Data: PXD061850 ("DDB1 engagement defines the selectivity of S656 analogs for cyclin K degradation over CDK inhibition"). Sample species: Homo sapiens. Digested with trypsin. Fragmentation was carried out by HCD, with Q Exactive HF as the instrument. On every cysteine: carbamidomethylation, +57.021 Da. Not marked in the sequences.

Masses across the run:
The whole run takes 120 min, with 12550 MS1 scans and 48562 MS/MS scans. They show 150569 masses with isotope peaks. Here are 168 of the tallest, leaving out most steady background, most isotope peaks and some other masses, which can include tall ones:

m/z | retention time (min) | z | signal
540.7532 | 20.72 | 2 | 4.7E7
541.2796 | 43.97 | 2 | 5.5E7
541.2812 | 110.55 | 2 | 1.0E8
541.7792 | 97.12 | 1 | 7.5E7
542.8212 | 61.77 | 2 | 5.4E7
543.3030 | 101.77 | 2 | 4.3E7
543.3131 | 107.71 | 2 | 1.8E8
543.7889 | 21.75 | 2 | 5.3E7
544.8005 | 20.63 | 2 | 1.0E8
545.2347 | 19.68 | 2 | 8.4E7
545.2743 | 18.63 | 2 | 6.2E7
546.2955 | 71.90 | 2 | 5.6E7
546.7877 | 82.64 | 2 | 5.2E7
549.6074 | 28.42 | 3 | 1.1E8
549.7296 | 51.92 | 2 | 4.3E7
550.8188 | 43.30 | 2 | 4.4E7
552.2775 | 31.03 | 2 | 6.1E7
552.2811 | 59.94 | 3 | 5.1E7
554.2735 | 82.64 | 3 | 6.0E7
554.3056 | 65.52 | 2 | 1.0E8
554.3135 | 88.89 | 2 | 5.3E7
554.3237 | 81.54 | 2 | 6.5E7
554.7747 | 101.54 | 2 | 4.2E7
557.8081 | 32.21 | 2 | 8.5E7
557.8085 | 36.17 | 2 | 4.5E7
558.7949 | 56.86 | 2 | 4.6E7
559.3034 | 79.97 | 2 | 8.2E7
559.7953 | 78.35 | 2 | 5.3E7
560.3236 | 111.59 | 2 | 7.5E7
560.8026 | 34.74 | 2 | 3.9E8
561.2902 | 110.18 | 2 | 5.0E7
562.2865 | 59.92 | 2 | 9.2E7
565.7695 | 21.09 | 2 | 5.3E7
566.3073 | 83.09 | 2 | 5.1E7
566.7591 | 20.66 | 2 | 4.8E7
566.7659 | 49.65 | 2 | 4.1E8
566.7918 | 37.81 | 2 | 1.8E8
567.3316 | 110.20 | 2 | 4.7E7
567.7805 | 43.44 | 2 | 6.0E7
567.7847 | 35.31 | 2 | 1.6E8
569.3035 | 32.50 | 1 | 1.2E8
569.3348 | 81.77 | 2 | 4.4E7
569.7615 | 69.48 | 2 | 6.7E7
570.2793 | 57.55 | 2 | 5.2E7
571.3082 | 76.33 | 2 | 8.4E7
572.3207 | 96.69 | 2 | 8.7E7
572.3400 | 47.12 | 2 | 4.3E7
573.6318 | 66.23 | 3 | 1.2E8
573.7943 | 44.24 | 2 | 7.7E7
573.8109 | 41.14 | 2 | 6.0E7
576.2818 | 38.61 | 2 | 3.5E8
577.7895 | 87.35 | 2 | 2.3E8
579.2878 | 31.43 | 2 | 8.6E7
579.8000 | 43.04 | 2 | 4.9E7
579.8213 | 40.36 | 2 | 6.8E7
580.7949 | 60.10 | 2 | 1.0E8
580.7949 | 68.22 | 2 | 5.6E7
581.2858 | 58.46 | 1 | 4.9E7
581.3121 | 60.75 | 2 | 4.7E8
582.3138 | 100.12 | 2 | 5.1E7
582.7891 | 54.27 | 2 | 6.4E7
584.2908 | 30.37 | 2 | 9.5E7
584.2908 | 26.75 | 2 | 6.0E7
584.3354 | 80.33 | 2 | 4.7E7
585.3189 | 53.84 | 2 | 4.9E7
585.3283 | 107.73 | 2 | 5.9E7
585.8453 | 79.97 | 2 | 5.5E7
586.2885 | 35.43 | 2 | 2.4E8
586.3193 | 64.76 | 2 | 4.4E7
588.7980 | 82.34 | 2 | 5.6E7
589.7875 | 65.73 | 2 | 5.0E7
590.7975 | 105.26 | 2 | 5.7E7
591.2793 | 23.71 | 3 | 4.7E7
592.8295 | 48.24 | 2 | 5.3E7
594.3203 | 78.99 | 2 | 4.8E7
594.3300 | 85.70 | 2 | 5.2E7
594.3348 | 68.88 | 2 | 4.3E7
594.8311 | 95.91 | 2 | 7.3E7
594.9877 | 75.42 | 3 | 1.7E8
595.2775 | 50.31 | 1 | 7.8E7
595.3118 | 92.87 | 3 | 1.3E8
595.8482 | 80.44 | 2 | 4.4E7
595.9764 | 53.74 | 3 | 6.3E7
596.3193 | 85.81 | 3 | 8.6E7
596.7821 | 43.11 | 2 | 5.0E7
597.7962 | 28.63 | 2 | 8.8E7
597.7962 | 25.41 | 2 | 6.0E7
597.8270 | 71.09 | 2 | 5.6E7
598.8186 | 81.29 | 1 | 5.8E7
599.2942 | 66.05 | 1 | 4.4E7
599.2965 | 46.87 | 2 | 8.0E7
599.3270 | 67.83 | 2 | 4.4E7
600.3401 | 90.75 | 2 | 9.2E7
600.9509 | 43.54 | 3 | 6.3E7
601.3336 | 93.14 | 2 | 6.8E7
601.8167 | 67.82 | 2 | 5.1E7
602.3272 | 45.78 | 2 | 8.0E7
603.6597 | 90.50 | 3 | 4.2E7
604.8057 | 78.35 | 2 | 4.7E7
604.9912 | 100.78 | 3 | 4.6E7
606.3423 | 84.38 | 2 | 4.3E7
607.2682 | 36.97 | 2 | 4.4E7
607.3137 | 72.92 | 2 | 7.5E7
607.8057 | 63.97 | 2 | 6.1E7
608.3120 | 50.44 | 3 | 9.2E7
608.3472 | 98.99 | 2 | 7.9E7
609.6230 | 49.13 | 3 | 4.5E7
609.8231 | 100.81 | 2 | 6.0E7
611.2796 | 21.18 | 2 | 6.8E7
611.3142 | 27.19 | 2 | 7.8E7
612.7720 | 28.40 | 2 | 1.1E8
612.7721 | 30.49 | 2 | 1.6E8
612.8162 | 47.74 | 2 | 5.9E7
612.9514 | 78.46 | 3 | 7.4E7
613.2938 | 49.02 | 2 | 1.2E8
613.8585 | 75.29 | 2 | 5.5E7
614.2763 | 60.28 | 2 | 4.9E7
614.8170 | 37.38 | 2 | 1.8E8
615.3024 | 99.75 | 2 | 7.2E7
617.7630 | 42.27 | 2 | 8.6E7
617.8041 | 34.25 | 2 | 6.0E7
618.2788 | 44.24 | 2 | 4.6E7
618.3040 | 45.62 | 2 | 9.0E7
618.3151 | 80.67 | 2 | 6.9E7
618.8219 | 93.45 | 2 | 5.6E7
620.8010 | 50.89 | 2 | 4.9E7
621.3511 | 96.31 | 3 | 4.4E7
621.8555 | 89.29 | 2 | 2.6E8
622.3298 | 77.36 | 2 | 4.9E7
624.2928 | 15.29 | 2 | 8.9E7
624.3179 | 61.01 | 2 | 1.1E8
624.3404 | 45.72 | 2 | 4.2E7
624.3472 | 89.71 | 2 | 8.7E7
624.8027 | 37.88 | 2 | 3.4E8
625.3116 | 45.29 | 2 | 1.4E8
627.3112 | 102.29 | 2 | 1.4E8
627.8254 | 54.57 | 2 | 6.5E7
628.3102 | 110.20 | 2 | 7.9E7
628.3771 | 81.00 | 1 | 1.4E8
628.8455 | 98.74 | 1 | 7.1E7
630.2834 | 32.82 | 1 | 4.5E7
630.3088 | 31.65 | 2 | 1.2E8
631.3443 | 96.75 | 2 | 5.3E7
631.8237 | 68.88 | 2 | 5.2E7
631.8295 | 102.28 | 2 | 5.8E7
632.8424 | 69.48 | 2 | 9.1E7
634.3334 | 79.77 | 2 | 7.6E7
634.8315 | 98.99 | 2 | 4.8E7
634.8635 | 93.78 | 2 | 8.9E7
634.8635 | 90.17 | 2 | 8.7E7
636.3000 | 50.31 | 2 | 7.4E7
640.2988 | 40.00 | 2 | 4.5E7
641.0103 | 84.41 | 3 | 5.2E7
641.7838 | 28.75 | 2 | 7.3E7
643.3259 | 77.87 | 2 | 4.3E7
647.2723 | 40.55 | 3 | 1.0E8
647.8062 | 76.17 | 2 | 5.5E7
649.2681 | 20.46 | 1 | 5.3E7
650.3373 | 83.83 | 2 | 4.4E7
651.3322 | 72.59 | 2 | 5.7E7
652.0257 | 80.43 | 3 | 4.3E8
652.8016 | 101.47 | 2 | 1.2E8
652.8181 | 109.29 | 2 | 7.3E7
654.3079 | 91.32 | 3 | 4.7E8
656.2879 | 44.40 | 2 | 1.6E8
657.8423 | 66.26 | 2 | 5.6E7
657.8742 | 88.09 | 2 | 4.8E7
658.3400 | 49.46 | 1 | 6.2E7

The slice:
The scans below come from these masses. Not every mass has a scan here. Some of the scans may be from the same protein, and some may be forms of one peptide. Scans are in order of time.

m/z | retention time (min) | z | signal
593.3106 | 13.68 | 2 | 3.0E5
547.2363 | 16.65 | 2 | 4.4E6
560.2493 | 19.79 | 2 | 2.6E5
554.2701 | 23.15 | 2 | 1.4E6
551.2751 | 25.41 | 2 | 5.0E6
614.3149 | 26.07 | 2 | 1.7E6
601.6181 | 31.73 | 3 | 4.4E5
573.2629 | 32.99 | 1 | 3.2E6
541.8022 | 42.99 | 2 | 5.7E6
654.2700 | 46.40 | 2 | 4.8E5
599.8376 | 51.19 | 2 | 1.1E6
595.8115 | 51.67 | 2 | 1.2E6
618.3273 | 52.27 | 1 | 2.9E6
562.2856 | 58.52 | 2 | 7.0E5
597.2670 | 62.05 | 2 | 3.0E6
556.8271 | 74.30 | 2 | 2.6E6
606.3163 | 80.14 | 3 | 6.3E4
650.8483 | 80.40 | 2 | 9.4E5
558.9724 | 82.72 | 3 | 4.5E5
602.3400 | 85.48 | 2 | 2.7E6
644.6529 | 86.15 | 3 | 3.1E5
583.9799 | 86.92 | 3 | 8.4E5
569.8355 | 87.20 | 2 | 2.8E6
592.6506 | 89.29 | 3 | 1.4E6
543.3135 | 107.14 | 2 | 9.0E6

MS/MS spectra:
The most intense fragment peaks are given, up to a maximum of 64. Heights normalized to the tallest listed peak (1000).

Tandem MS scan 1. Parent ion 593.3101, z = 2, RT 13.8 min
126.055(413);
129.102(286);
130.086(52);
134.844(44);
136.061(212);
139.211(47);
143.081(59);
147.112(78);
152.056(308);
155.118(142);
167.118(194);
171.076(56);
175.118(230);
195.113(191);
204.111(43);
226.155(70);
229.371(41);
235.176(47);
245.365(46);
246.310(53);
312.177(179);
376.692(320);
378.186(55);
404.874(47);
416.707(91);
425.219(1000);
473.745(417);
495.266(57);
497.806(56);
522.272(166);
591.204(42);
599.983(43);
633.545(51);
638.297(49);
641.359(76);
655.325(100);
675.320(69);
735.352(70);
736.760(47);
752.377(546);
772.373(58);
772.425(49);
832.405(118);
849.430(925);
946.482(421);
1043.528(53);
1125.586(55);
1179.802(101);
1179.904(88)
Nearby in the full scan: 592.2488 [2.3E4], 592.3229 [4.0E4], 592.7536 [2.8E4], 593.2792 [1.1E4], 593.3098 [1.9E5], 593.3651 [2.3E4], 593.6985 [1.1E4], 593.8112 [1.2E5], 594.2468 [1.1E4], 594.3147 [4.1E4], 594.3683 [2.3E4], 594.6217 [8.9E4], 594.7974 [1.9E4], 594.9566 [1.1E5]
Fragment annotation: y1+ +R 175.118 | y2+ +H 312.177 | y5+ +TQN 655.325 | y6+ +P 752.377 | y6++ 376.692 | y7+ +P 849.430 | y7++ 425.219 | y8+ +P 946.482 | y8++ 473.745 | y9+ +P 1043.528 | y9++ 522.272 | b2+ +AA 143.081 | y5-NH3+ 638.297 | y6-NH3+ 735.352 | y7-NH3+ 832.405 | y7-NH3++ 416.707 | internal PP-CO 167.118 | internal PP 195.113 | internal PPTQNH 675.320
Interpretation: AAPPPPTQNHR, probability 0.99

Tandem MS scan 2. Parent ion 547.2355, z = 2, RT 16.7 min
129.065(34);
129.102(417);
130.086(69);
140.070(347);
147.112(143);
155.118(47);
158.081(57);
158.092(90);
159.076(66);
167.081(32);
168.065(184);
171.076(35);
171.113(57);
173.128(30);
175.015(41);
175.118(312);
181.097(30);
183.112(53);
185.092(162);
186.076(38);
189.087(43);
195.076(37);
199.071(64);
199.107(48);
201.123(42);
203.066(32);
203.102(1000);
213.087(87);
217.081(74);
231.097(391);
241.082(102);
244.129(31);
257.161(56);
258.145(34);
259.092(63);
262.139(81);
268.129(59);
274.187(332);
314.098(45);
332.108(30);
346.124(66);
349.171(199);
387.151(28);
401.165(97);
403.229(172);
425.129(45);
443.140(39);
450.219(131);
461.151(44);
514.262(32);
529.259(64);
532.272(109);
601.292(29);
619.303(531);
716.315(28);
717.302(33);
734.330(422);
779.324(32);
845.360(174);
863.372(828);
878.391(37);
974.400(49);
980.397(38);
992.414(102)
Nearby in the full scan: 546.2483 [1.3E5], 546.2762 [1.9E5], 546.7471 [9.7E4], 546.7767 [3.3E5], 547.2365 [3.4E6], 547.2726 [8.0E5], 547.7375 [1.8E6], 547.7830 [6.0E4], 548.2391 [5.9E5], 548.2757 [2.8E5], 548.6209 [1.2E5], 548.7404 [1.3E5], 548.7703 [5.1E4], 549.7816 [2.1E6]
Fragment annotation: y1+ +R 175.118 | y2+ +V 274.187 | y3+ +E 403.229 | y4+ +E 532.272 | y5+ +S 619.303 | y6+ +D 734.330 | y7+ +E 863.372 | y8+ +E 992.414 | b2+ +TE 231.097 | y1-NH3+ 158.092 | y2-NH3+ 257.161 | y4-H2O+ 514.262 | y5-H2O+ 601.292 | y6-H2O+ 716.315 | y6-NH3+ 717.302 | y7-H2O+ 845.360 | y8-H2O+ 974.400 | b2-H2O+ 213.087 | a2+ 203.102 | internal SE-CO 189.087 | internal SE-H2O 199.071 | internal DS 203.066 | internal SE 217.081 | internal EE-H2O 241.082 | internal EE 259.092 | internal EDS-H2O 314.098 | internal EDS 332.108 | internal SEE 346.124 | internal EEDS 461.151
Interpretation: TEEDSEEVR, probability 0.99

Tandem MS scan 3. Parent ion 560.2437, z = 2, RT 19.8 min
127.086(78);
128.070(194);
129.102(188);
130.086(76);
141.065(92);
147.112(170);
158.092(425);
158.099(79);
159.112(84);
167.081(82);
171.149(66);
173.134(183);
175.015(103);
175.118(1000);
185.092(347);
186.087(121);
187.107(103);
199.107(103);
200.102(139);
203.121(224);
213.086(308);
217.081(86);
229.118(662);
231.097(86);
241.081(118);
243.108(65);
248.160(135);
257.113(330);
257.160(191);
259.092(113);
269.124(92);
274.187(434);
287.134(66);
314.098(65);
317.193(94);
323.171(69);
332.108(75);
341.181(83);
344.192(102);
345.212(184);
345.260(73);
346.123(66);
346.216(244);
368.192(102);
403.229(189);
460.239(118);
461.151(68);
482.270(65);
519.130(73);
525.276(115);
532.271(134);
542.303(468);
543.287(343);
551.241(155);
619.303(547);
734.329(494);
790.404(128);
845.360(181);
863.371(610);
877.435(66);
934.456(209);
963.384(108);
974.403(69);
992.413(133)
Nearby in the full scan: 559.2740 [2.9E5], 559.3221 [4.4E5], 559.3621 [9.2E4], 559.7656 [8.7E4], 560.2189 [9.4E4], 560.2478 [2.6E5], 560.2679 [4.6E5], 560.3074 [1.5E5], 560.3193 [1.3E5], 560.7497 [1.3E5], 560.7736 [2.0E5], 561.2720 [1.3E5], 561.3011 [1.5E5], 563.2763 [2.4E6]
Relative to scan 2, this peptide measures about 26.02 Da heavier. Recurring here: scan 2's y1+, y2+, y3+, y4+, y5+, y6+, y7+ and y8+. Moved by the same mass: scan 2's b2+ to 257.113.
Fragment annotation: y1+ +R 175.118 | y2+ +V 274.187 | y3+ +E 403.229 | y4+ +E 532.271 | y5+ +S 619.303 | y6+ +D 734.329 | y7+ +E 863.371 | y8+ +E 992.413 | b1+ +[Delta:H(2)C(2)]-T 128.070 | b2+ +E 257.113 | y1-NH3+ 158.092 | y2-NH3+ 257.160 | y7-H2O+ 845.360 | y8-H2O+ 974.403 | a2+ 229.118 | prec-H2O++ 551.241 | internal SE 217.081 | internal EE-CO 231.097 | internal EE-H2O 241.081 | internal EE 259.092 | internal EDS-H2O 314.098 | internal EDS 332.108 | internal SEE 346.123 | internal EEDS 461.151
Interpretation: [Delta:H(2)C(2)]-TEEDSEEVR, probability 0.85

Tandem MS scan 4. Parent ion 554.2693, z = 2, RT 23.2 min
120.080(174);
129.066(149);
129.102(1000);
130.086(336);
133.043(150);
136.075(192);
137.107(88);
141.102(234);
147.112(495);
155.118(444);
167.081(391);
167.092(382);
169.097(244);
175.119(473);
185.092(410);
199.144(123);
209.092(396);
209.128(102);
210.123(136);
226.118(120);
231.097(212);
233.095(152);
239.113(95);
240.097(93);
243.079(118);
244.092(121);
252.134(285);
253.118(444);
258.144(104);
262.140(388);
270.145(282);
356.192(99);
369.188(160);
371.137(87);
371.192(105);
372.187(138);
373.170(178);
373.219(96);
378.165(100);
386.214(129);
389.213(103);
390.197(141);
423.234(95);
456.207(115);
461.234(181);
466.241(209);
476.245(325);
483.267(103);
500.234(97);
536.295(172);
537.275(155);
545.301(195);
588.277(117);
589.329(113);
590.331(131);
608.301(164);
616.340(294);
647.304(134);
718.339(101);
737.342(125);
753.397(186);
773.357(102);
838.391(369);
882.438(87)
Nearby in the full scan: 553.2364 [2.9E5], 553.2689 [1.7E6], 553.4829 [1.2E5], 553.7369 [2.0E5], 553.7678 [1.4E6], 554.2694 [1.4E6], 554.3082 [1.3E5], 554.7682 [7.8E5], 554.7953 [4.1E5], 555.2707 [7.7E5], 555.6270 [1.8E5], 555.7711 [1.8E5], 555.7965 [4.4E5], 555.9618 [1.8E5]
Fragment annotation: y1+ +K 147.112 | y2+ +D 262.140 | y3+ +Q 390.197 | y4+ +A 461.234 | y5+ +F 608.301 | y6+ +E 737.342 | y7+ +T 838.391 | b2+ +[Delta:H(2)C(2)]-DK 270.145 | b3+ +T 371.192 | b4+ +E 500.234 | b5+ +F 647.304 | b6+ +A 718.339 | y1-H2O+ 129.102 | y1-NH3+ 130.086 | y3-H2O+ 372.187 | y3-NH3+ 373.170 | b2-H2O+ 252.134 | b2-NH3+ 253.118 | internal TEF 378.165 | immonium F 120.080
Interpretation: [Delta:H(2)C(2)]-DKTEFAQDK, probability 0.85

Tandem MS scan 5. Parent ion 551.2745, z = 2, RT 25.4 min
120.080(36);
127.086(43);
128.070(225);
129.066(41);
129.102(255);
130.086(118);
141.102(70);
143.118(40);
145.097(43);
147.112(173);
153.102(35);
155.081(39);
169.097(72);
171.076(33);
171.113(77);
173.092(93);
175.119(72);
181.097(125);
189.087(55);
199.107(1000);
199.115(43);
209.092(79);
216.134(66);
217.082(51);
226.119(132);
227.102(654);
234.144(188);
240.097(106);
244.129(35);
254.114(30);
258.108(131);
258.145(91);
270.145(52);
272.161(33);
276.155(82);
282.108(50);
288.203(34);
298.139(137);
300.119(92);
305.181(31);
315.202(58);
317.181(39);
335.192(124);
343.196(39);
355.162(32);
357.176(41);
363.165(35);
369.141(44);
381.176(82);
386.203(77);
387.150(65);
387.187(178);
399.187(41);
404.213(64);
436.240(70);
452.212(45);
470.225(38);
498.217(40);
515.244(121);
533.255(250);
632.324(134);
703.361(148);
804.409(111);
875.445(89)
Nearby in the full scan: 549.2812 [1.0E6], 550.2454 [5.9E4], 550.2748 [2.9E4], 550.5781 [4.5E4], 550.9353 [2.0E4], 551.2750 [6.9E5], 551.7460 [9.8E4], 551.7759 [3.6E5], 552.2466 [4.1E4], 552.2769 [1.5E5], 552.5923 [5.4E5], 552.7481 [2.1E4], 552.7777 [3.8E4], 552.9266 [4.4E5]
Fragment annotation: y1+ +K 147.112 | y2+ +E 276.155 | y3+ +Q 404.213 | y4+ +E 533.255 | y5+ +V 632.324 | y6+ +A 703.361 | y7+ +T 804.409 | y8+ +A 875.445 | b2+ +[Delta:H(2)C(2)]-EA 227.102 | b3+ +A 298.139 | b4+ +T 399.187 | b5+ +A 470.225 | y1-H2O+ 129.102 | y1-NH3+ 130.086 | y2-H2O+ 258.145 | y3-H2O+ 386.203 | y3-NH3+ 387.187 | y4-H2O+ 515.244 | b2-H2O+ 209.092 | b4-H2O+ 381.176 | b5-H2O+ 452.212 | a1+ 128.070 | a2+ 199.107 | a3+ 270.145 | internal AV-CO 143.118 | internal AT-CO 145.097 | internal AT-H2O 155.081 | internal AV 171.113 | internal AT 173.092 | internal AAT-H2O 226.119 | internal EQ-H2O 240.097 | internal AAT 244.129 | internal EQ 258.108 | internal TAV 272.161 | internal ATAV 343.196 | internal VEQ 357.176 | internal EQE-H2O 369.141 | internal EQE 387.150
Interpretation: [Delta:H(2)C(2)]-EAATAVEQEK, probability 0.90

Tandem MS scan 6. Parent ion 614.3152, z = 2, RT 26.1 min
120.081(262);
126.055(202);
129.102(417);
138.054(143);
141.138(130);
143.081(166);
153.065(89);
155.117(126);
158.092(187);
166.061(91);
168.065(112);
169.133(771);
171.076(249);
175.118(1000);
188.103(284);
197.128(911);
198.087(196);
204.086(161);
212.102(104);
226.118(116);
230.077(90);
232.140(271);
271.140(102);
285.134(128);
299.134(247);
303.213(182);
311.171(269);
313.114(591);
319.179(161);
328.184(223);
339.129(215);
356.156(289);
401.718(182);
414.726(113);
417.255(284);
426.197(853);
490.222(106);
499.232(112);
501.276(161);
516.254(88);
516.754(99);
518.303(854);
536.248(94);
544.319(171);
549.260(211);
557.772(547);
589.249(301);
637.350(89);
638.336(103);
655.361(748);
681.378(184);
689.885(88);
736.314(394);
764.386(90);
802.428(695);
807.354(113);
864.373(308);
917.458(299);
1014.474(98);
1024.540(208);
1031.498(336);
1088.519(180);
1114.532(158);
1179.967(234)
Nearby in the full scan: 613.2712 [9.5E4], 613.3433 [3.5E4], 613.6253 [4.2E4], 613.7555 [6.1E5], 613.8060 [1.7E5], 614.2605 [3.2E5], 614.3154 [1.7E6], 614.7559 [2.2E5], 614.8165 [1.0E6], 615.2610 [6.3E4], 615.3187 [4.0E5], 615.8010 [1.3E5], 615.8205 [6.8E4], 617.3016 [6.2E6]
Fragment annotation: y1+ +R 175.118 | y2+ +K 303.213 | y3+ +N 417.255 | y4+ +T 518.303 | y5+ +H 655.361 | y5++ 328.184 | y6+ +F 802.428 | y6++ 401.718 | y7+ +D 917.458 | y8+ +N 1031.498 | y8++ 516.254 | y9+ +G 1088.519 | b2+ +[Delta:H(2)C(2)]-LG 197.128 | b3+ +N 311.171 | b4+ +D 426.197 | y1-NH3+ 158.092 | y4-NH3+ 501.276 | y5-H2O+ 637.350 | y5-NH3+ 638.336 | y5-H2O++ 319.179 | y8-NH3+ 1014.474 | y9-NH3++ 536.248 | a2+ 169.133 | internal ND 230.077 | internal FH 285.134 | immonium F 120.081 | y8++ isotope 516.754
Interpretation: [Delta:H(2)C(2)]-LGNDFHTNKR, probability 0.80

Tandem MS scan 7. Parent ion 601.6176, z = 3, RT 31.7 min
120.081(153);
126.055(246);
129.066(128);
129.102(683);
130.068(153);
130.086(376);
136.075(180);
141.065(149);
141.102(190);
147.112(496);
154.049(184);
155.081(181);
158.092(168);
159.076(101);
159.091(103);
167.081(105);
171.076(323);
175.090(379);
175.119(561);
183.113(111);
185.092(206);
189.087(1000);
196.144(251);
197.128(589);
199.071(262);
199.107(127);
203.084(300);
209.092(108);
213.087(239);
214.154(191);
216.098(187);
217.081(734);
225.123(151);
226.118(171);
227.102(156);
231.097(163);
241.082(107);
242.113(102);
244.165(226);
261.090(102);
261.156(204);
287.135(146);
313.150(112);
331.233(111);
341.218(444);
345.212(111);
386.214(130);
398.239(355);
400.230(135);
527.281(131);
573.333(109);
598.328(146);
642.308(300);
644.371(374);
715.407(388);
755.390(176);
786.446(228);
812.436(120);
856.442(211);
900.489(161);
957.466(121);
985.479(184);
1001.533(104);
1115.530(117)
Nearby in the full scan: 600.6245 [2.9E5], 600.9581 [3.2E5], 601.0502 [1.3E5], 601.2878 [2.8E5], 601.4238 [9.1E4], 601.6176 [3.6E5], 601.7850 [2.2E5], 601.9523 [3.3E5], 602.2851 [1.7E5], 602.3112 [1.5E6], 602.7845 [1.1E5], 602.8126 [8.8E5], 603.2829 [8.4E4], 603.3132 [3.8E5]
Fragment annotation: y1+ +K 147.112 | y2+ +N 261.156 | y5+ +HSL 598.328 | y8+ +TEE 957.466 | y10+ +GT 1115.530 | y1-H2O+ 129.102 | y1-NH3+ 130.086 | b2-NH3+ 225.123 | a2+ 214.154
Interpretation: QLESETGTTEEHSLNK, probability 0.90
Likely interfering peptide: SEETLDEGPPK (2+), giving b2+ 217.081 | y2+ 244.165 | y3+ 341.218 | y4+ 398.239 | y5+ 527.281 | y6+ 642.308 | y7+ 755.390 | y8+ 856.442 | y9+ 985.479

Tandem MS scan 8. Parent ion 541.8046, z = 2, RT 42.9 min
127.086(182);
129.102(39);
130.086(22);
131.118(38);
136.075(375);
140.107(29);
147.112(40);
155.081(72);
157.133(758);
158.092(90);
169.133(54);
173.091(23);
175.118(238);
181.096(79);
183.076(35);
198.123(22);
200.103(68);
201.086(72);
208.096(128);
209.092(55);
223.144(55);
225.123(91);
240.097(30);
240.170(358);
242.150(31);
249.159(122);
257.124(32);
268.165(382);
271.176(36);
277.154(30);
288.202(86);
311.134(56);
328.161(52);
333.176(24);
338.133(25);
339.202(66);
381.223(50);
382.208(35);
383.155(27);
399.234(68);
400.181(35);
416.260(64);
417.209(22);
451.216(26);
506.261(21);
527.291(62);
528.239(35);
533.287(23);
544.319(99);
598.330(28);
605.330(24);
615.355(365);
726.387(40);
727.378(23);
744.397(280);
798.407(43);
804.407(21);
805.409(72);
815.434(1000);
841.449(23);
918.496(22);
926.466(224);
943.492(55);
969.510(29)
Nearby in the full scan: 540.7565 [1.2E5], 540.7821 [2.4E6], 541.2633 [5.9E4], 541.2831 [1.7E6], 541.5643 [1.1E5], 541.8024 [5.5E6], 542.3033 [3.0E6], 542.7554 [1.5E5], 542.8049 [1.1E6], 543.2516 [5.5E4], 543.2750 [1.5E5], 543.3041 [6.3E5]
Fragment annotation: y1+ +R 175.118 | y2+ +L 288.202 | y3+ +Q 416.260 | y4+ +Q 544.319 | y5+ +A 615.355 | y6+ +E 744.397 | y7+ +A 815.434 | y8+ +Q 943.492 | b1+ +[Delta:H(2)C(2)]-L 140.107 | b2+ +Q 268.165 | b3+ +A 339.202 | y1-NH3+ 158.092 | y2-NH3+ 271.176 | y3-NH3+ 399.234 | y4-NH3+ 527.291 | y5-NH3+ 598.330 | y6-H2O+ 726.387 | y6-NH3+ 727.378 | y7-NH3+ 798.407 | y8-NH3+ 926.466 | b4-NH3+ 451.216 | a2+ 240.170 | prec-NH3++ 533.287 | internal AE-CO 173.091 | internal AE-H2O 183.076 | internal QA 200.103 | internal AE 201.086 | internal QL 242.150 | internal QQ 257.124 | internal AQQ 328.161 | internal QAEA 400.181
Interpretation: [Delta:H(2)C(2)]-LQAEAQQLR, probability 0.90

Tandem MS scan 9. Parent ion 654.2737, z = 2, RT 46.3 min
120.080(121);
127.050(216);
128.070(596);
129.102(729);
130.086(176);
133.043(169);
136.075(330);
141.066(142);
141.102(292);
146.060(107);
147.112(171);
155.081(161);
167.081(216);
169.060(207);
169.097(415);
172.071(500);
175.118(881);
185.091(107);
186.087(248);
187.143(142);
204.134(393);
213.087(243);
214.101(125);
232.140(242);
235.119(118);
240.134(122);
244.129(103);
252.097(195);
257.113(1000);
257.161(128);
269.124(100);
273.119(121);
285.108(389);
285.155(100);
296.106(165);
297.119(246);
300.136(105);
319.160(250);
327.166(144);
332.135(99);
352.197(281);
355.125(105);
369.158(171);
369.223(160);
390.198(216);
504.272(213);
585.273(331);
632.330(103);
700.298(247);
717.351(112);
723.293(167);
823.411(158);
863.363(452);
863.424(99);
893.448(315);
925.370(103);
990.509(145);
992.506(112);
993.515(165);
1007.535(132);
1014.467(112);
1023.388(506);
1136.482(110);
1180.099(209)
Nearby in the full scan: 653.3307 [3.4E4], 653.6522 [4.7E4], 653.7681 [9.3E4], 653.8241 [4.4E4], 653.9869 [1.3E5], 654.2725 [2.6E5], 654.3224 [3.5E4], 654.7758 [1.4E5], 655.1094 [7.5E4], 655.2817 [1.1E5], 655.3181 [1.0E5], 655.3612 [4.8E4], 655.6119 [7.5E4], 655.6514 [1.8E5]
Fragment annotation: y1+ +R 175.118 | y2+ +G 232.140 | y5+ +SHE 585.273 | y6+ +D 700.298 | y7+ +Y 863.363 | y8+ +C 1023.388 | y9+ +I 1136.482 | b2+ +GN 172.071 | b3+ +I 285.155 | a3+ 257.161 | immonium C(cam) 133.043 | immonium Y 136.075
Interpretation: GNICYDSHEGR, probability 0.99

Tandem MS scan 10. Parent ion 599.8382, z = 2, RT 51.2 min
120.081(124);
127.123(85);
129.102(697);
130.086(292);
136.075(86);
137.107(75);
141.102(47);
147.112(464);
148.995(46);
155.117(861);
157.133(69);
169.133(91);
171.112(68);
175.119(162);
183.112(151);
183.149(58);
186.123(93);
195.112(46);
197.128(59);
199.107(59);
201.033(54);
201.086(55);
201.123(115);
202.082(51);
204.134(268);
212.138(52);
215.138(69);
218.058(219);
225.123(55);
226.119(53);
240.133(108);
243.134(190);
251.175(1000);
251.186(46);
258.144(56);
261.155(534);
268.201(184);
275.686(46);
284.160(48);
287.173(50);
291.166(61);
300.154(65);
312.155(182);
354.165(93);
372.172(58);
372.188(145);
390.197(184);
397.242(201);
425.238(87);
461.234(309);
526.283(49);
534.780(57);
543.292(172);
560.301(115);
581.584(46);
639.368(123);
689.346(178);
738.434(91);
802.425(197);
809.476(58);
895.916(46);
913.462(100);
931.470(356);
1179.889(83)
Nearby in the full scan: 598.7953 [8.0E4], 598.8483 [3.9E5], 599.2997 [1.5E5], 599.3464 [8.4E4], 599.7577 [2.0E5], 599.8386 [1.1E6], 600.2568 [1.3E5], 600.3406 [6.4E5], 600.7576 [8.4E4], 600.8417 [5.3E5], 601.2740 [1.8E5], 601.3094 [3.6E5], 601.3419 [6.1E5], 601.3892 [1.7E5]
Fragment annotation: y1+ +K 147.112 | y2+ +G 204.134 | y3+ +G 261.155 | y4+ +E 390.197 | y5+ +A 461.234 | y6+ +V 560.301 | y7+ +E 689.346 | y8+ +L 802.425 | y9+ +E 931.470 | b2+ +[Delta:H(2)C(2)]-LK 268.201 | b3+ +E 397.242 | b5+ +LE 639.368 | b6+ +V 738.434 | b7+ +A 809.476 | y1-H2O+ 129.102 | y1-NH3+ 130.086 | y2-H2O+ 186.123 | y4-H2O+ 372.188 | y9-H2O+ 913.462 | b2-NH3+ 251.175 | internal VA 171.112 | internal AE 201.086 | internal EL-CO 215.138 | internal EL-H2O 225.123 | internal KE-H2O 240.133 | internal EL 243.134 | internal KE 258.144 | internal EVA 300.154 | internal ELE-H2O 354.165 | internal ELE 372.172
Interpretation: [Delta:H(2)C(2)]-LKELEVAEGGK, probability 0.90

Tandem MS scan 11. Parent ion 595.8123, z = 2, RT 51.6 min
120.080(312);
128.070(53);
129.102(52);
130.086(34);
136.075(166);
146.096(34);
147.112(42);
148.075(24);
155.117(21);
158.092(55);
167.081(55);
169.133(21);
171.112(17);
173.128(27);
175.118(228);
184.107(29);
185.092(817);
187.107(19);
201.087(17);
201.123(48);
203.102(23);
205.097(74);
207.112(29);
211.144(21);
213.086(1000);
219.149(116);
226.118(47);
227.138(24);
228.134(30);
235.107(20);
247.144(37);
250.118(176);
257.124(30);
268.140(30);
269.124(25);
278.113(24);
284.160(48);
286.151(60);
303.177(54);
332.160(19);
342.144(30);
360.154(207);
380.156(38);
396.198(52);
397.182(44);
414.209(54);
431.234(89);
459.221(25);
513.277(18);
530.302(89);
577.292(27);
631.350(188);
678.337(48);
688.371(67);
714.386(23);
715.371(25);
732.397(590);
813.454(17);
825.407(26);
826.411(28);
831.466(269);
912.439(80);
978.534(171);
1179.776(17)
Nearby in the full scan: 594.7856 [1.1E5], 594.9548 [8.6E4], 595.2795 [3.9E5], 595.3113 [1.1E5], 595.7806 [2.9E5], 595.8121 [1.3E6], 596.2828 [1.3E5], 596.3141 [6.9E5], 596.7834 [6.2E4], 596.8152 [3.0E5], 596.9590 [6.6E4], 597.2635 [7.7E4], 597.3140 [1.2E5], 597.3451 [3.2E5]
Fragment annotation: y1+ +R 175.118 | y2+ +Q 303.177 | y3+ +Q 431.234 | y4+ +V 530.302 | y5+ +T 631.350 | y6+ +T 732.397 | y7+ +V 831.466 | y8+ +F 978.534 | b2+ +[Delta:H(2)C(2)]-GE 213.086 | b3+ +F 360.154 | b4+ +V 459.221 | y1-NH3+ 158.092 | y2-NH3+ 286.151 | y3-NH3+ 414.209 | y4-NH3+ 513.277 | y6-H2O+ 714.386 | y6-NH3+ 715.371 | y7-H2O+ 813.454 | b3-H2O+ 342.144 | a2+ 185.092 | a3+ 332.160 | internal VT-CO 173.128 | internal VT 201.123 | internal TT 203.102 | internal FV-CO 219.149 | internal VQ 228.134 | internal FV 247.144 | internal QQ 257.124 | immonium F 120.080
Interpretation: [Delta:H(2)C(2)]-GEFVTTVQQR, probability 0.85

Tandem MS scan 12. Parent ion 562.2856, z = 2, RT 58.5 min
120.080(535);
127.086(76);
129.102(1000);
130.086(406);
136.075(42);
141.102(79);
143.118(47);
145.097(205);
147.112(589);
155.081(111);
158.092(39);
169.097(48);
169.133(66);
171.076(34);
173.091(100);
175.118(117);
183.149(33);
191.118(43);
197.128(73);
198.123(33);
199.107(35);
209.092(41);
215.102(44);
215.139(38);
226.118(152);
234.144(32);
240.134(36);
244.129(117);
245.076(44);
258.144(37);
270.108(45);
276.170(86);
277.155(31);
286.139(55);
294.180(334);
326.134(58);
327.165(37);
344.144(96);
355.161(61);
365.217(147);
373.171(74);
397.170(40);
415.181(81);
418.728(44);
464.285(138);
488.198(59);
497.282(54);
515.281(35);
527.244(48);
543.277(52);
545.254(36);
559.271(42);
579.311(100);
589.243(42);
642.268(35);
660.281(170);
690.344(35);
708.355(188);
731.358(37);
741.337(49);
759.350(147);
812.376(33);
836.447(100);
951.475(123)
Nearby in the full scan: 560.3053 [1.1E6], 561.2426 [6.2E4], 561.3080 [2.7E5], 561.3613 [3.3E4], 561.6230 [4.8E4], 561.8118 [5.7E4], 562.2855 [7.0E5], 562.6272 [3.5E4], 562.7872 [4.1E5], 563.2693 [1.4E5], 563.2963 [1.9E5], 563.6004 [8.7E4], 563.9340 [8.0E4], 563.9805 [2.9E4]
Fragment annotation: y1+ +K 147.112 | y2+ +F 294.180 | y3+ +A 365.217 | y4+ +V 464.285 | y5+ +D 579.311 | y6+ +E 708.355 | y7+ +K 836.447 | y7++ 418.728 | y8+ +D 951.475 | b2+ +AT 173.091 | b5+ +DKE 545.254 | b6+ +D 660.281 | b7+ +V 759.350 | y1-H2O+ 129.102 | y1-NH3+ 130.086 | y2-H2O+ 276.170 | y2-NH3+ 277.155 | y6-H2O+ 690.344 | b2-H2O+ 155.081 | b3-H2O+ 270.108 | b5-H2O+ 527.244 | b6-H2O+ 642.268 | b7-H2O+ 741.337 | b8-H2O+ 812.376 | a2+ 145.097 | a7+ 731.358 | internal DV 215.102 | internal KE-H2O 240.134 | internal DK 244.129 | internal ED 245.076 | internal KE 258.144 | internal DVA 286.139 | internal EDV-H2O 326.134 | internal EDV 344.144 | internal DKE-H2O 355.161 | internal DKE 373.171 | internal EDVA 415.181 | internal DKED 488.198 | immonium F 120.080
Interpretation: ATDKEDVAFK, probability 0.99

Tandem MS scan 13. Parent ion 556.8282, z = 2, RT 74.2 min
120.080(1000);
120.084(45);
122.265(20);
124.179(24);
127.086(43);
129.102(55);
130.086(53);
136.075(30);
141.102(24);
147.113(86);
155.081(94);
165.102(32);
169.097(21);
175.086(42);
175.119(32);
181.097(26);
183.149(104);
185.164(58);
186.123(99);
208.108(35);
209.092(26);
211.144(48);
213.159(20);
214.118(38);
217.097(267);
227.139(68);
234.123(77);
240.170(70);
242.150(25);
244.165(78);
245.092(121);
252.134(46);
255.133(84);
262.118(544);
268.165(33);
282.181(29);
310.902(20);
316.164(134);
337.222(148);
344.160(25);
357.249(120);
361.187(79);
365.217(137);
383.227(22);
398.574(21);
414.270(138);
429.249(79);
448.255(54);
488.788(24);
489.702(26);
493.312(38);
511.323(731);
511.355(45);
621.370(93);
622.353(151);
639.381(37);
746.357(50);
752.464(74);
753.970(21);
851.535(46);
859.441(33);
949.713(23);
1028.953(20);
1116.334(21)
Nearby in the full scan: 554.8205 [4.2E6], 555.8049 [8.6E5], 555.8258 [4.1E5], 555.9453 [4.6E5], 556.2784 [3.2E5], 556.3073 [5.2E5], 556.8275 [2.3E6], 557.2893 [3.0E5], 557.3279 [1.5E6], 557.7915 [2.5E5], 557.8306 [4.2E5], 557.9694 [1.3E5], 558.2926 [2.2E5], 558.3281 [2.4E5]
Fragment annotation: y1+ +K 147.113 | y3+ +PI 357.249 | y4+ +G 414.270 | y5+ +P 511.323 | y6+ +Q 639.381 | y7+ +I 752.464 | y8+ +V 851.535 | b2+ +FN 262.118 | b3+ +V 361.187 | y1-H2O+ 129.102 | y1-NH3+ 130.086 | y6-NH3+ 622.353 | b2-NH3+ 245.092 | b3-NH3+ 344.160 | a2+ 234.123 | internal PG-CO 127.086 | internal PG 155.081 | internal PI-CO 183.149 | internal VI-CO 185.164 | internal NV-CO 186.123 | internal PI 211.144 | internal VI 213.159 | internal NV 214.118 | internal IQ 242.150 | internal PGP 252.134 | internal GPI 268.165 | internal PGPI 365.217 | immonium F 120.080
Interpretation: FNVIQPGPIK, probability 0.99

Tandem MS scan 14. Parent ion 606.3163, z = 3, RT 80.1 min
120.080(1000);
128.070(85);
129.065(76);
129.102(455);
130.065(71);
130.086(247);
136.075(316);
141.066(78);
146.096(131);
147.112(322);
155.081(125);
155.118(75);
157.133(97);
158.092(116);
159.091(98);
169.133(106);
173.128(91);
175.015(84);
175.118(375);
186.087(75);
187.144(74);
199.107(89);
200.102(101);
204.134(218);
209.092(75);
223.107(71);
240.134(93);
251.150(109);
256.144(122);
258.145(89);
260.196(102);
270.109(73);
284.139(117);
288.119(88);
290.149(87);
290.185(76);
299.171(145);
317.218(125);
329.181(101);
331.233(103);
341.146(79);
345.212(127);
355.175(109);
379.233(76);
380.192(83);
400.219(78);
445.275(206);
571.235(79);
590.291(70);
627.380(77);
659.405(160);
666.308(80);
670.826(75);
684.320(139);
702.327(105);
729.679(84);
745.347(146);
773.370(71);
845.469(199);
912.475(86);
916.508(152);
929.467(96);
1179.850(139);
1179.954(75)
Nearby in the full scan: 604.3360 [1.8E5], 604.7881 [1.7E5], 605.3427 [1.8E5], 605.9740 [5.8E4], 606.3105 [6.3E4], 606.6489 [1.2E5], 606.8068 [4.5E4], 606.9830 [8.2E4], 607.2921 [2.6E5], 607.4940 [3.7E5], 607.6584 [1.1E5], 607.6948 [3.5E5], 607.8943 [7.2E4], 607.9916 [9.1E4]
Fragment annotation: y1+ +K 147.112 | y2+ +L 260.196 | y3+ +A 331.233 | y4+ +N 445.275 | y6+ +TI 659.405 | y8+ +GE 845.469 | y9+ +A 916.508 | b2+ +EK 258.145 | b6+ 702.327 | b7+ +A 773.370 | y1-H2O+ 129.102 | y1-NH3+ 130.086 | b2-H2O+ 240.134 | b5-H2O+ 571.235 | b6-H2O+ 684.320 | internal GET-H2O 270.109 | internal GET 288.119 | internal INA 299.171 | internal TIN 329.181 | internal SLAQ 400.219
Interpretation: EKEDSLAQAGETINALK, probability 0.99

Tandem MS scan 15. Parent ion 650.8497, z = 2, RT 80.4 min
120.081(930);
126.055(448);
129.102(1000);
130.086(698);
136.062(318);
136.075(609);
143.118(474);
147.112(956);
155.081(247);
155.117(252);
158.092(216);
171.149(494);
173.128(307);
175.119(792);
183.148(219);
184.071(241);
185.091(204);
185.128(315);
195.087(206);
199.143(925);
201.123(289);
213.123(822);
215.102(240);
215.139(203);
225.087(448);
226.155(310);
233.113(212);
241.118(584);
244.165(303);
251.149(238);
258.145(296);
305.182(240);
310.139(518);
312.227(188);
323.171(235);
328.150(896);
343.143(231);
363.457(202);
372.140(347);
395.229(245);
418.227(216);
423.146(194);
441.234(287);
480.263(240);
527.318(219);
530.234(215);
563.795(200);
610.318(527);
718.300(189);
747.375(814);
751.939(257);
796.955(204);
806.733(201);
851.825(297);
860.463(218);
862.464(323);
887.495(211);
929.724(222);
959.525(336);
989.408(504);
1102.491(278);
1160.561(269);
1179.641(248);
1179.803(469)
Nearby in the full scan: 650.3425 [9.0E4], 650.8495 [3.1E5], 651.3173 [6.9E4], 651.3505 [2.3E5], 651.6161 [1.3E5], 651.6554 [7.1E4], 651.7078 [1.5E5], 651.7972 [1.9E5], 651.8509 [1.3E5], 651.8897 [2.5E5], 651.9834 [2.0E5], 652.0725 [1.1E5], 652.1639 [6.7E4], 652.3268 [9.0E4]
Fragment annotation: y1+ +K 147.112 | y3+ +SA 305.182 | y6+ +GTF 610.318 | y7+ +H 747.375 | y8+ +L 860.463 | b2+ +[Delta:H(2)C(2)]-VD 241.118 | b3+ +S 328.150 | b4+ +L 441.234 | y1-H2O+ 129.102 | y1-NH3+ 130.086 | y2-NH3+ 201.123 | b3-H2O+ 310.139 | a2+ 213.123 | immonium F 120.081
Interpretation: [Delta:H(2)C(2)]-VDSLLHGTFSAK, probability 0.85

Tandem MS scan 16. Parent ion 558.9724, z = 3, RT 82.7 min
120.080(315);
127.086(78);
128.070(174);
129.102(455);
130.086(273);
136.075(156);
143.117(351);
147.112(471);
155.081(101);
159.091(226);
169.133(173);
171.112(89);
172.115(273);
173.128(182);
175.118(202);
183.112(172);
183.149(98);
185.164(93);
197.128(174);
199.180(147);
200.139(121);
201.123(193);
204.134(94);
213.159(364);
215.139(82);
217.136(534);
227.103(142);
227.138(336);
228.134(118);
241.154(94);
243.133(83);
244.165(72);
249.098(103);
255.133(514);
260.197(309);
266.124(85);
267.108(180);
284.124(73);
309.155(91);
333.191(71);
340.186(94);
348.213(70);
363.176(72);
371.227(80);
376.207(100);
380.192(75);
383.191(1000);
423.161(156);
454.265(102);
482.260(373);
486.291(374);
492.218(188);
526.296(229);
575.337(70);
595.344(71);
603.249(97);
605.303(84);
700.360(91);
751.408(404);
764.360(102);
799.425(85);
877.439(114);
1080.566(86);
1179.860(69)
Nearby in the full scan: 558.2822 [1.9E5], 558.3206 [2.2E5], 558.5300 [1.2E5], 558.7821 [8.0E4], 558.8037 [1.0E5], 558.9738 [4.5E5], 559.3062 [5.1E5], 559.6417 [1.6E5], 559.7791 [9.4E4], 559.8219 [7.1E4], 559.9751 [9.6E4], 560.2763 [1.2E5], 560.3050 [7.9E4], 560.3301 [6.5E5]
Fragment annotation: y1+ +K 147.112 | y2+ +L 260.197 | y4+ +HE 526.296 | y6+ +PQ 751.408 | y6++ 376.207 | y9+ +SLE 1080.566 | b2+ +[Delta:H(2)C(2)]-VE 255.133 | b3+ +Q 383.191 | b4+ +V 482.260 | b5+ +L 595.344 | y1-H2O+ 129.102 | y1-NH3+ 130.086 | y3-H2O+ 371.227 | a2+ 227.138 | a4+ 454.265 | internal LEP 340.186 | internal PQH 363.176 | internal HEL 380.192 | internal EPQH 492.218 | internal PQHEL 605.303
Interpretation: [Delta:H(2)C(2)]-VEQVLSLEPQHELK, probability 0.90

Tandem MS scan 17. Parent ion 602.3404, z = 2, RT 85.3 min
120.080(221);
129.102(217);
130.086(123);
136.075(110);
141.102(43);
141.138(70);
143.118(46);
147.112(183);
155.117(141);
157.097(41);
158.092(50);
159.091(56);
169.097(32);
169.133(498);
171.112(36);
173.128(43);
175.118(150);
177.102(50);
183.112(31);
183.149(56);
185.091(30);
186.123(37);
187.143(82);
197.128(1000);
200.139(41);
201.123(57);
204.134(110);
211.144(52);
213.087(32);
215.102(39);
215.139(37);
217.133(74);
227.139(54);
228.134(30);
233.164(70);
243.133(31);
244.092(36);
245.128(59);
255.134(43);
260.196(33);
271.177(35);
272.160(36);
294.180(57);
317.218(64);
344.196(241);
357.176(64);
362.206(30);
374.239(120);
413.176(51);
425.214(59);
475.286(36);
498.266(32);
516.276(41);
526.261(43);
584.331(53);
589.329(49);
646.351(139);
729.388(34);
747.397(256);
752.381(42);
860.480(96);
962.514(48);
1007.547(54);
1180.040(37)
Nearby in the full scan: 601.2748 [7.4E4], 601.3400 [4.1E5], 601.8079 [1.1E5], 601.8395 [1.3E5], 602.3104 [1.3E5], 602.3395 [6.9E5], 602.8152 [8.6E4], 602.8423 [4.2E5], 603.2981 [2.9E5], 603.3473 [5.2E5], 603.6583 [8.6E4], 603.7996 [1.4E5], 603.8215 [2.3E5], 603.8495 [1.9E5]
Fragment annotation: y1+ +K 147.112 | y2+ +G 204.134 | y3+ +L 317.218 | y4+ +G 374.239 | y5+ +T 475.286 | y7+ +GG 589.329 | y8+ +G 646.351 | y9+ +T 747.397 | y10+ +I 860.480 | y11+ +F 1007.547 | b2+ +[Delta:H(2)C(2)]-VA 197.128 | b3+ +F 344.196 | b8+ 729.388 | y1-H2O+ 129.102 | y1-NH3+ 130.086 | y2-H2O+ 186.123 | a2+ 169.133 | internal GL-CO 143.118 | internal GL 171.112 | internal IT-CO 187.143 | internal IT 215.139 | internal GLG 228.134 | internal ITG 272.160 | internal FIT 362.206 | immonium F 120.080
Interpretation: [Delta:H(2)C(2)]-VAFITGGGTGLGK, probability 0.85

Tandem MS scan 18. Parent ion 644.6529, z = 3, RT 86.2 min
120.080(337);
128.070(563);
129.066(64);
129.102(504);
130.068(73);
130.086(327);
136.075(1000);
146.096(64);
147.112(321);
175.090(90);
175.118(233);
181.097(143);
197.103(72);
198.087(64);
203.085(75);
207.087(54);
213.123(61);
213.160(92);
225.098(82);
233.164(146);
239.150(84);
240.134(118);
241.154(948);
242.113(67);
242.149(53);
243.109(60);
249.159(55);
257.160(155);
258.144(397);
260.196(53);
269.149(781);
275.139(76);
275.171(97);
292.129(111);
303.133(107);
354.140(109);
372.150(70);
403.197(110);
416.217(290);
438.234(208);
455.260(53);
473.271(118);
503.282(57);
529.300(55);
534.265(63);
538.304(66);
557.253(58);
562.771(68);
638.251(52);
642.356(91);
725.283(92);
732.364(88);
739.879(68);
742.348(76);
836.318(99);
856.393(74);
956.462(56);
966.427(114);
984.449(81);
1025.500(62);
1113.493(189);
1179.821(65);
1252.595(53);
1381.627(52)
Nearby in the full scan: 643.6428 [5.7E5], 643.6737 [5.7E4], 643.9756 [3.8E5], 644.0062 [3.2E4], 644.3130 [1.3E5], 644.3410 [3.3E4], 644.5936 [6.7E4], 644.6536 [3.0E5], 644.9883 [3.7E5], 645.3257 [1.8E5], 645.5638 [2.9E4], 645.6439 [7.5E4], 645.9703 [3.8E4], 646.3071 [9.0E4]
Fragment annotation: y1+ +K 147.112 | y2+ +Q 275.171 | y3+ +Y 438.234 | b2+ +[Delta:H(2)C(2)]-IE 269.149 | b3+ +F 416.217 | b4+ +L 529.300 | b9++ 562.771 | b10+ +Q 1252.595 | b11+ +E 1381.627 | y1-H2O+ 129.102 | y1-NH3+ 130.086 | y2-H2O+ 257.160 | y2-NH3+ 258.144 | a2+ 241.154 | internal SH-CO 197.103 | internal SH-H2O 207.087 | internal SH 225.098 | internal LQ 242.149 | internal NQ 243.109 | internal YQ 292.129 | internal SHE 354.140 | internal ENQ 372.150 | immonium F 120.080 | immonium Y 136.075
Interpretation: [Delta:H(2)C(2)]-IEFLQSHENQEIYQK, probability 0.85

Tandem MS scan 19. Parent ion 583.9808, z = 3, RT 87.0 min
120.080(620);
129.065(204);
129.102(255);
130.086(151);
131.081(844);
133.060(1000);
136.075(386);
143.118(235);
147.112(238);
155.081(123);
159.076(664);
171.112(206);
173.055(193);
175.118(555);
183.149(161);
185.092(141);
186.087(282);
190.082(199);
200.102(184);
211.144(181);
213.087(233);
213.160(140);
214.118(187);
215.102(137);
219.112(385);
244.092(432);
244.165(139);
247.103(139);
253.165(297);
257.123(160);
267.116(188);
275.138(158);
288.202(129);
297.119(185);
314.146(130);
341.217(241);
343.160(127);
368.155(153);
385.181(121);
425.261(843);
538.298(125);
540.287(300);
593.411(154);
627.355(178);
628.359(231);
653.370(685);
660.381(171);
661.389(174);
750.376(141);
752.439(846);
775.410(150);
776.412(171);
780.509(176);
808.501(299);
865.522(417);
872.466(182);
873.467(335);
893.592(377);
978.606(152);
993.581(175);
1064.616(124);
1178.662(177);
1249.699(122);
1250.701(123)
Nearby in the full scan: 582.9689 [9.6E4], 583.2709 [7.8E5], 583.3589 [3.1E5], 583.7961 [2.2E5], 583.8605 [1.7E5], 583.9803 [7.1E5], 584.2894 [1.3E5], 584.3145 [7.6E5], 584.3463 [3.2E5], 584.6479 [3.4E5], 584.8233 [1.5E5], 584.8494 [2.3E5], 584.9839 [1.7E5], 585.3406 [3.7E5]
Fragment annotation: y1+ +R 175.118 | y2+ +L 288.202 | y3+ +H 425.261 | y4+ +D 540.287 | y5+ +I 653.370 | y6+ +V 752.439 | y7+ +I 865.522 | y8+ +Q 993.581 | y9+ +A 1064.616 | y11+ +GG 1178.662 | y12+ +A 1249.699 | b2+ +SA 159.076 | a2+ 131.081 | internal AGG 186.087 | internal QAG 257.123 | internal QAGG 314.146 | internal QIV 341.217 | internal VDQ 343.160 | y12+ isotope 1250.701
Interpretation: SAVDQAGGAQIVIDHLR, probability 0.99

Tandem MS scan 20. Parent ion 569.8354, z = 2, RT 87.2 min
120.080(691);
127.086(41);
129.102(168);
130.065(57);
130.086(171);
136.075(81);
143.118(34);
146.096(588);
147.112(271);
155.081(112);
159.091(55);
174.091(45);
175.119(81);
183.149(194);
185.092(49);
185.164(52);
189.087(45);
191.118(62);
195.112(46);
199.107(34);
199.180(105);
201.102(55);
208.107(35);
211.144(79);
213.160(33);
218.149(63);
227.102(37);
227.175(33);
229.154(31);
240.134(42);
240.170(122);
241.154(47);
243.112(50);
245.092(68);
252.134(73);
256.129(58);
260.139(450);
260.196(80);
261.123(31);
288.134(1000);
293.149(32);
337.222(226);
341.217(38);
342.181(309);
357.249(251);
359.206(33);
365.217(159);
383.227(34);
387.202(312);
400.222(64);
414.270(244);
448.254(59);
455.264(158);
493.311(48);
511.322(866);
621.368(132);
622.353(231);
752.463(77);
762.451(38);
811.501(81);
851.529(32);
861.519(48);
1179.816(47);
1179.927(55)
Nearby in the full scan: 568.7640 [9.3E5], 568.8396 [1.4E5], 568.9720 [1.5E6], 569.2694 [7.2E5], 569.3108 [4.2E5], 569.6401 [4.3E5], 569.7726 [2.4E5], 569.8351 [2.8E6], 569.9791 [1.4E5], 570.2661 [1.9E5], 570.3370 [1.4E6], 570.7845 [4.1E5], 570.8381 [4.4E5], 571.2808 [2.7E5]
Relative to scan 13, the neutral mass is about 26.01 Da heavier. Recurring here: scan 13's y1+, y3+, y4+, y5+, y7+ and y8+. Shifted by that mass: that scan's b2+ to 288.134, b3+ to 387.202.
Fragment annotation: y1+ +K 147.112 | y2+ +I 260.196 | y3+ +P 357.249 | y4+ +G 414.270 | y5+ +P 511.322 | y7+ +IQ 752.463 | y8+ +V 851.529 | b1+ +[Delta:H(2)C(2)]-F 174.091 | b2+ +N 288.134 | b3+ +V 387.202 | y1-H2O+ 129.102 | y1-NH3+ 130.086 | y6-NH3+ 622.353 | a1+ 146.096 | a2+ 260.139 | a3+ 359.206 | internal PG-CO 127.086 | internal PG 155.081 | internal PI-CO 183.149 | internal VI-CO 185.164 | internal PI 211.144 | internal VI 213.160 | internal PGP 252.134 | internal VIQ 341.217 | internal PGPI 365.217 | immonium F 120.080
Interpretation: [Delta:H(2)C(2)]-FNVIQPGPIK, probability 0.90

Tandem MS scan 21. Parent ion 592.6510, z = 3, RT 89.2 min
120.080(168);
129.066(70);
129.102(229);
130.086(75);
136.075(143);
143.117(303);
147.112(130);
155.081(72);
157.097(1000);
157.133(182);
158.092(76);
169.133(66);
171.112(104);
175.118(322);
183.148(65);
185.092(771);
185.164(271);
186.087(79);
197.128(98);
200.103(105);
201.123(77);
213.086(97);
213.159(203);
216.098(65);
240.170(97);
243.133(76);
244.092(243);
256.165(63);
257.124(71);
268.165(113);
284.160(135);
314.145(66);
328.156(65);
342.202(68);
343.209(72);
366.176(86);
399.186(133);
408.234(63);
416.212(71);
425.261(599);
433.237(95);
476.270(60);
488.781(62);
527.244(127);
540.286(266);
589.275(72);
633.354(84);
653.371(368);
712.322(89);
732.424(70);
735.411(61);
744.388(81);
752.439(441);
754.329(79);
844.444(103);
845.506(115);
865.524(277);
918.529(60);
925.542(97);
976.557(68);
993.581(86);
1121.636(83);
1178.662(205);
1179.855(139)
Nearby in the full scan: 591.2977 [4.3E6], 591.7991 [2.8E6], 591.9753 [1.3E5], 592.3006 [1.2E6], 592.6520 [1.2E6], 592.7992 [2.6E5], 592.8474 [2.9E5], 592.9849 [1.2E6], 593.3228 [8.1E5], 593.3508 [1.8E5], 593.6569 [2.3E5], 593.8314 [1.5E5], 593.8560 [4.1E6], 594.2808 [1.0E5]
Compared with scan 19, this peptide measures about 26.01 Da heavier. Shared peaks include that scan's y1+, y3+, y4+, y5+, y6+, y7+, y8+ and y11+. Shifted by that mass: scan 19's b2+ to 185.092.
Fragment annotation: y1+ +R 175.118 | y3+ +HL 425.261 | y4+ +D 540.286 | y5+ +I 653.371 | y6+ +V 752.439 | y7+ +I 865.524 | y8+ +Q 993.581 | y10+ +GA 1121.636 | y11+ +G 1178.662 | b2+ +[Delta:H(2)C(2)]-SA 185.092 | b3+ +V 284.160 | b4+ +D 399.186 | b5+ +Q 527.244 | b8+ +AGG 712.322 | y1-NH3+ 158.092 | y3-NH3+ 408.234 | y6-NH3+ 735.411 | y8-NH3+ 976.557 | y8-NH3++ 488.781 | a2+ 157.097 | a3+ 256.165 | internal AG 129.066 | internal AV-CO 143.117 | internal AV 171.112 | internal IV-CO 185.164 | internal AGG 186.087 | internal QA 200.103 | internal IV 213.159 | internal DQ-CO 216.098 | internal DQ 244.092 | internal QAG 257.124 | internal QAGG 314.145 | internal IDH 366.176
Interpretation: [Delta:H(2)C(2)]-SAVDQAGGAQIVIDHLR, probability 0.90

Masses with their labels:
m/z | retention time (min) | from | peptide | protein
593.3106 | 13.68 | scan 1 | AAPPPPTQNHR | FCHSD2
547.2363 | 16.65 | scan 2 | TEEDSEEVR | CDC37
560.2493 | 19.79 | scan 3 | [Delta:H(2)C(2)]-TEEDSEEVR | CDC37
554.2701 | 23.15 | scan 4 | [Delta:H(2)C(2)]-DKTEFAQDK | TRMT6
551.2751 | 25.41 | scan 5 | [Delta:H(2)C(2)]-EAATAVEQEK | BAG2
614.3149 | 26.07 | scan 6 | [Delta:H(2)C(2)]-LGNDFHTNKR (uncertain) | RPS17, if the peptide is right
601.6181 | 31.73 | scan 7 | QLESETGTTEEHSLNK | FCHSD2
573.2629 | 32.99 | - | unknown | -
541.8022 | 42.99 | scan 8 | [Delta:H(2)C(2)]-LQAEAQQLR | CDC37
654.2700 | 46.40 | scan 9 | GNICYDSHEGR | RAP1GDS1
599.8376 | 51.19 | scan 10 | [Delta:H(2)C(2)]-LKELEVAEGGK | CDC37
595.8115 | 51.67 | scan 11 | [Delta:H(2)C(2)]-GEFVTTVQQR | MDH1
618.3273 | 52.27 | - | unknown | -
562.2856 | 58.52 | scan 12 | ATDKEDVAFK | MDH1
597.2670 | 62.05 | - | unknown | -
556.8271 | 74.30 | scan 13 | FNVIQPGPIK | DECR1
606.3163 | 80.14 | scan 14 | EKEDSLAQAGETINALK | MAD1L1
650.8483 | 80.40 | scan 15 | [Delta:H(2)C(2)]-VDSLLHGTFSAK | TRMT6
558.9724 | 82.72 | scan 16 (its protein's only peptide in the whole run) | [Delta:H(2)C(2)]-VEQVLSLEPQHELK | VAPB (rests on one peptide)
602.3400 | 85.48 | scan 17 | [Delta:H(2)C(2)]-VAFITGGGTGLGK | DECR1
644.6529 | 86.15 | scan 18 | [Delta:H(2)C(2)]-IEFLQSHENQEIYQK | KPNA1 (or a close relative)
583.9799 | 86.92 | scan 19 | SAVDQAGGAQIVIDHLR | RAP1GDS1
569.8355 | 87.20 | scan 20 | [Delta:H(2)C(2)]-FNVIQPGPIK | DECR1
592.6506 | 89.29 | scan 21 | [Delta:H(2)C(2)]-SAVDQAGGAQIVIDHLR | RAP1GDS1
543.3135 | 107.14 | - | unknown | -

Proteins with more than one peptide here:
- Scans 1 and 7: 2 peptides of F-BAR and double SH3 domains protein 2 (FCHSD2, O94868). These scans cover residues 311-326 and 716-726 of its 740 residues.
- Scans 2, 3, 8 and 10: 3 peptides of Hsp90 co-chaperone Cdc37 (CDC37, Q16543). These scans cover residues 68-78, 84-92 and 136-144 of its 378 residues.
- Scans 4 and 15: 2 peptides of tRNA (adenine(58)-N(1))-methyltransferase non-catalytic subunit TRM6 (TRMT6, Q9UJA5). These scans cover residues 137-145 and 262-273 of its 497 residues.
- Scans 9, 19 and 21: 2 peptides of Rap1 GTPase-GDP dissociation stimulator 1 (RAP1GDS1, P52306). These scans cover residues 114-141 of its 607 residues.
- Scans 11 and 12: 2 peptides of Malate dehydrogenase, cytoplasmic (MDH1, P40925). These scans cover residues 70-79 and 221-230 of its 334 residues.
- Scans 13, 17 and 20: 2 peptides of 2,4-dienoyl-CoA reductase [(3E)-enoyl-CoA-producing], mitochondrial (DECR1, Q16698). These scans cover residues 61-73 and 235-244 of its 335 residues.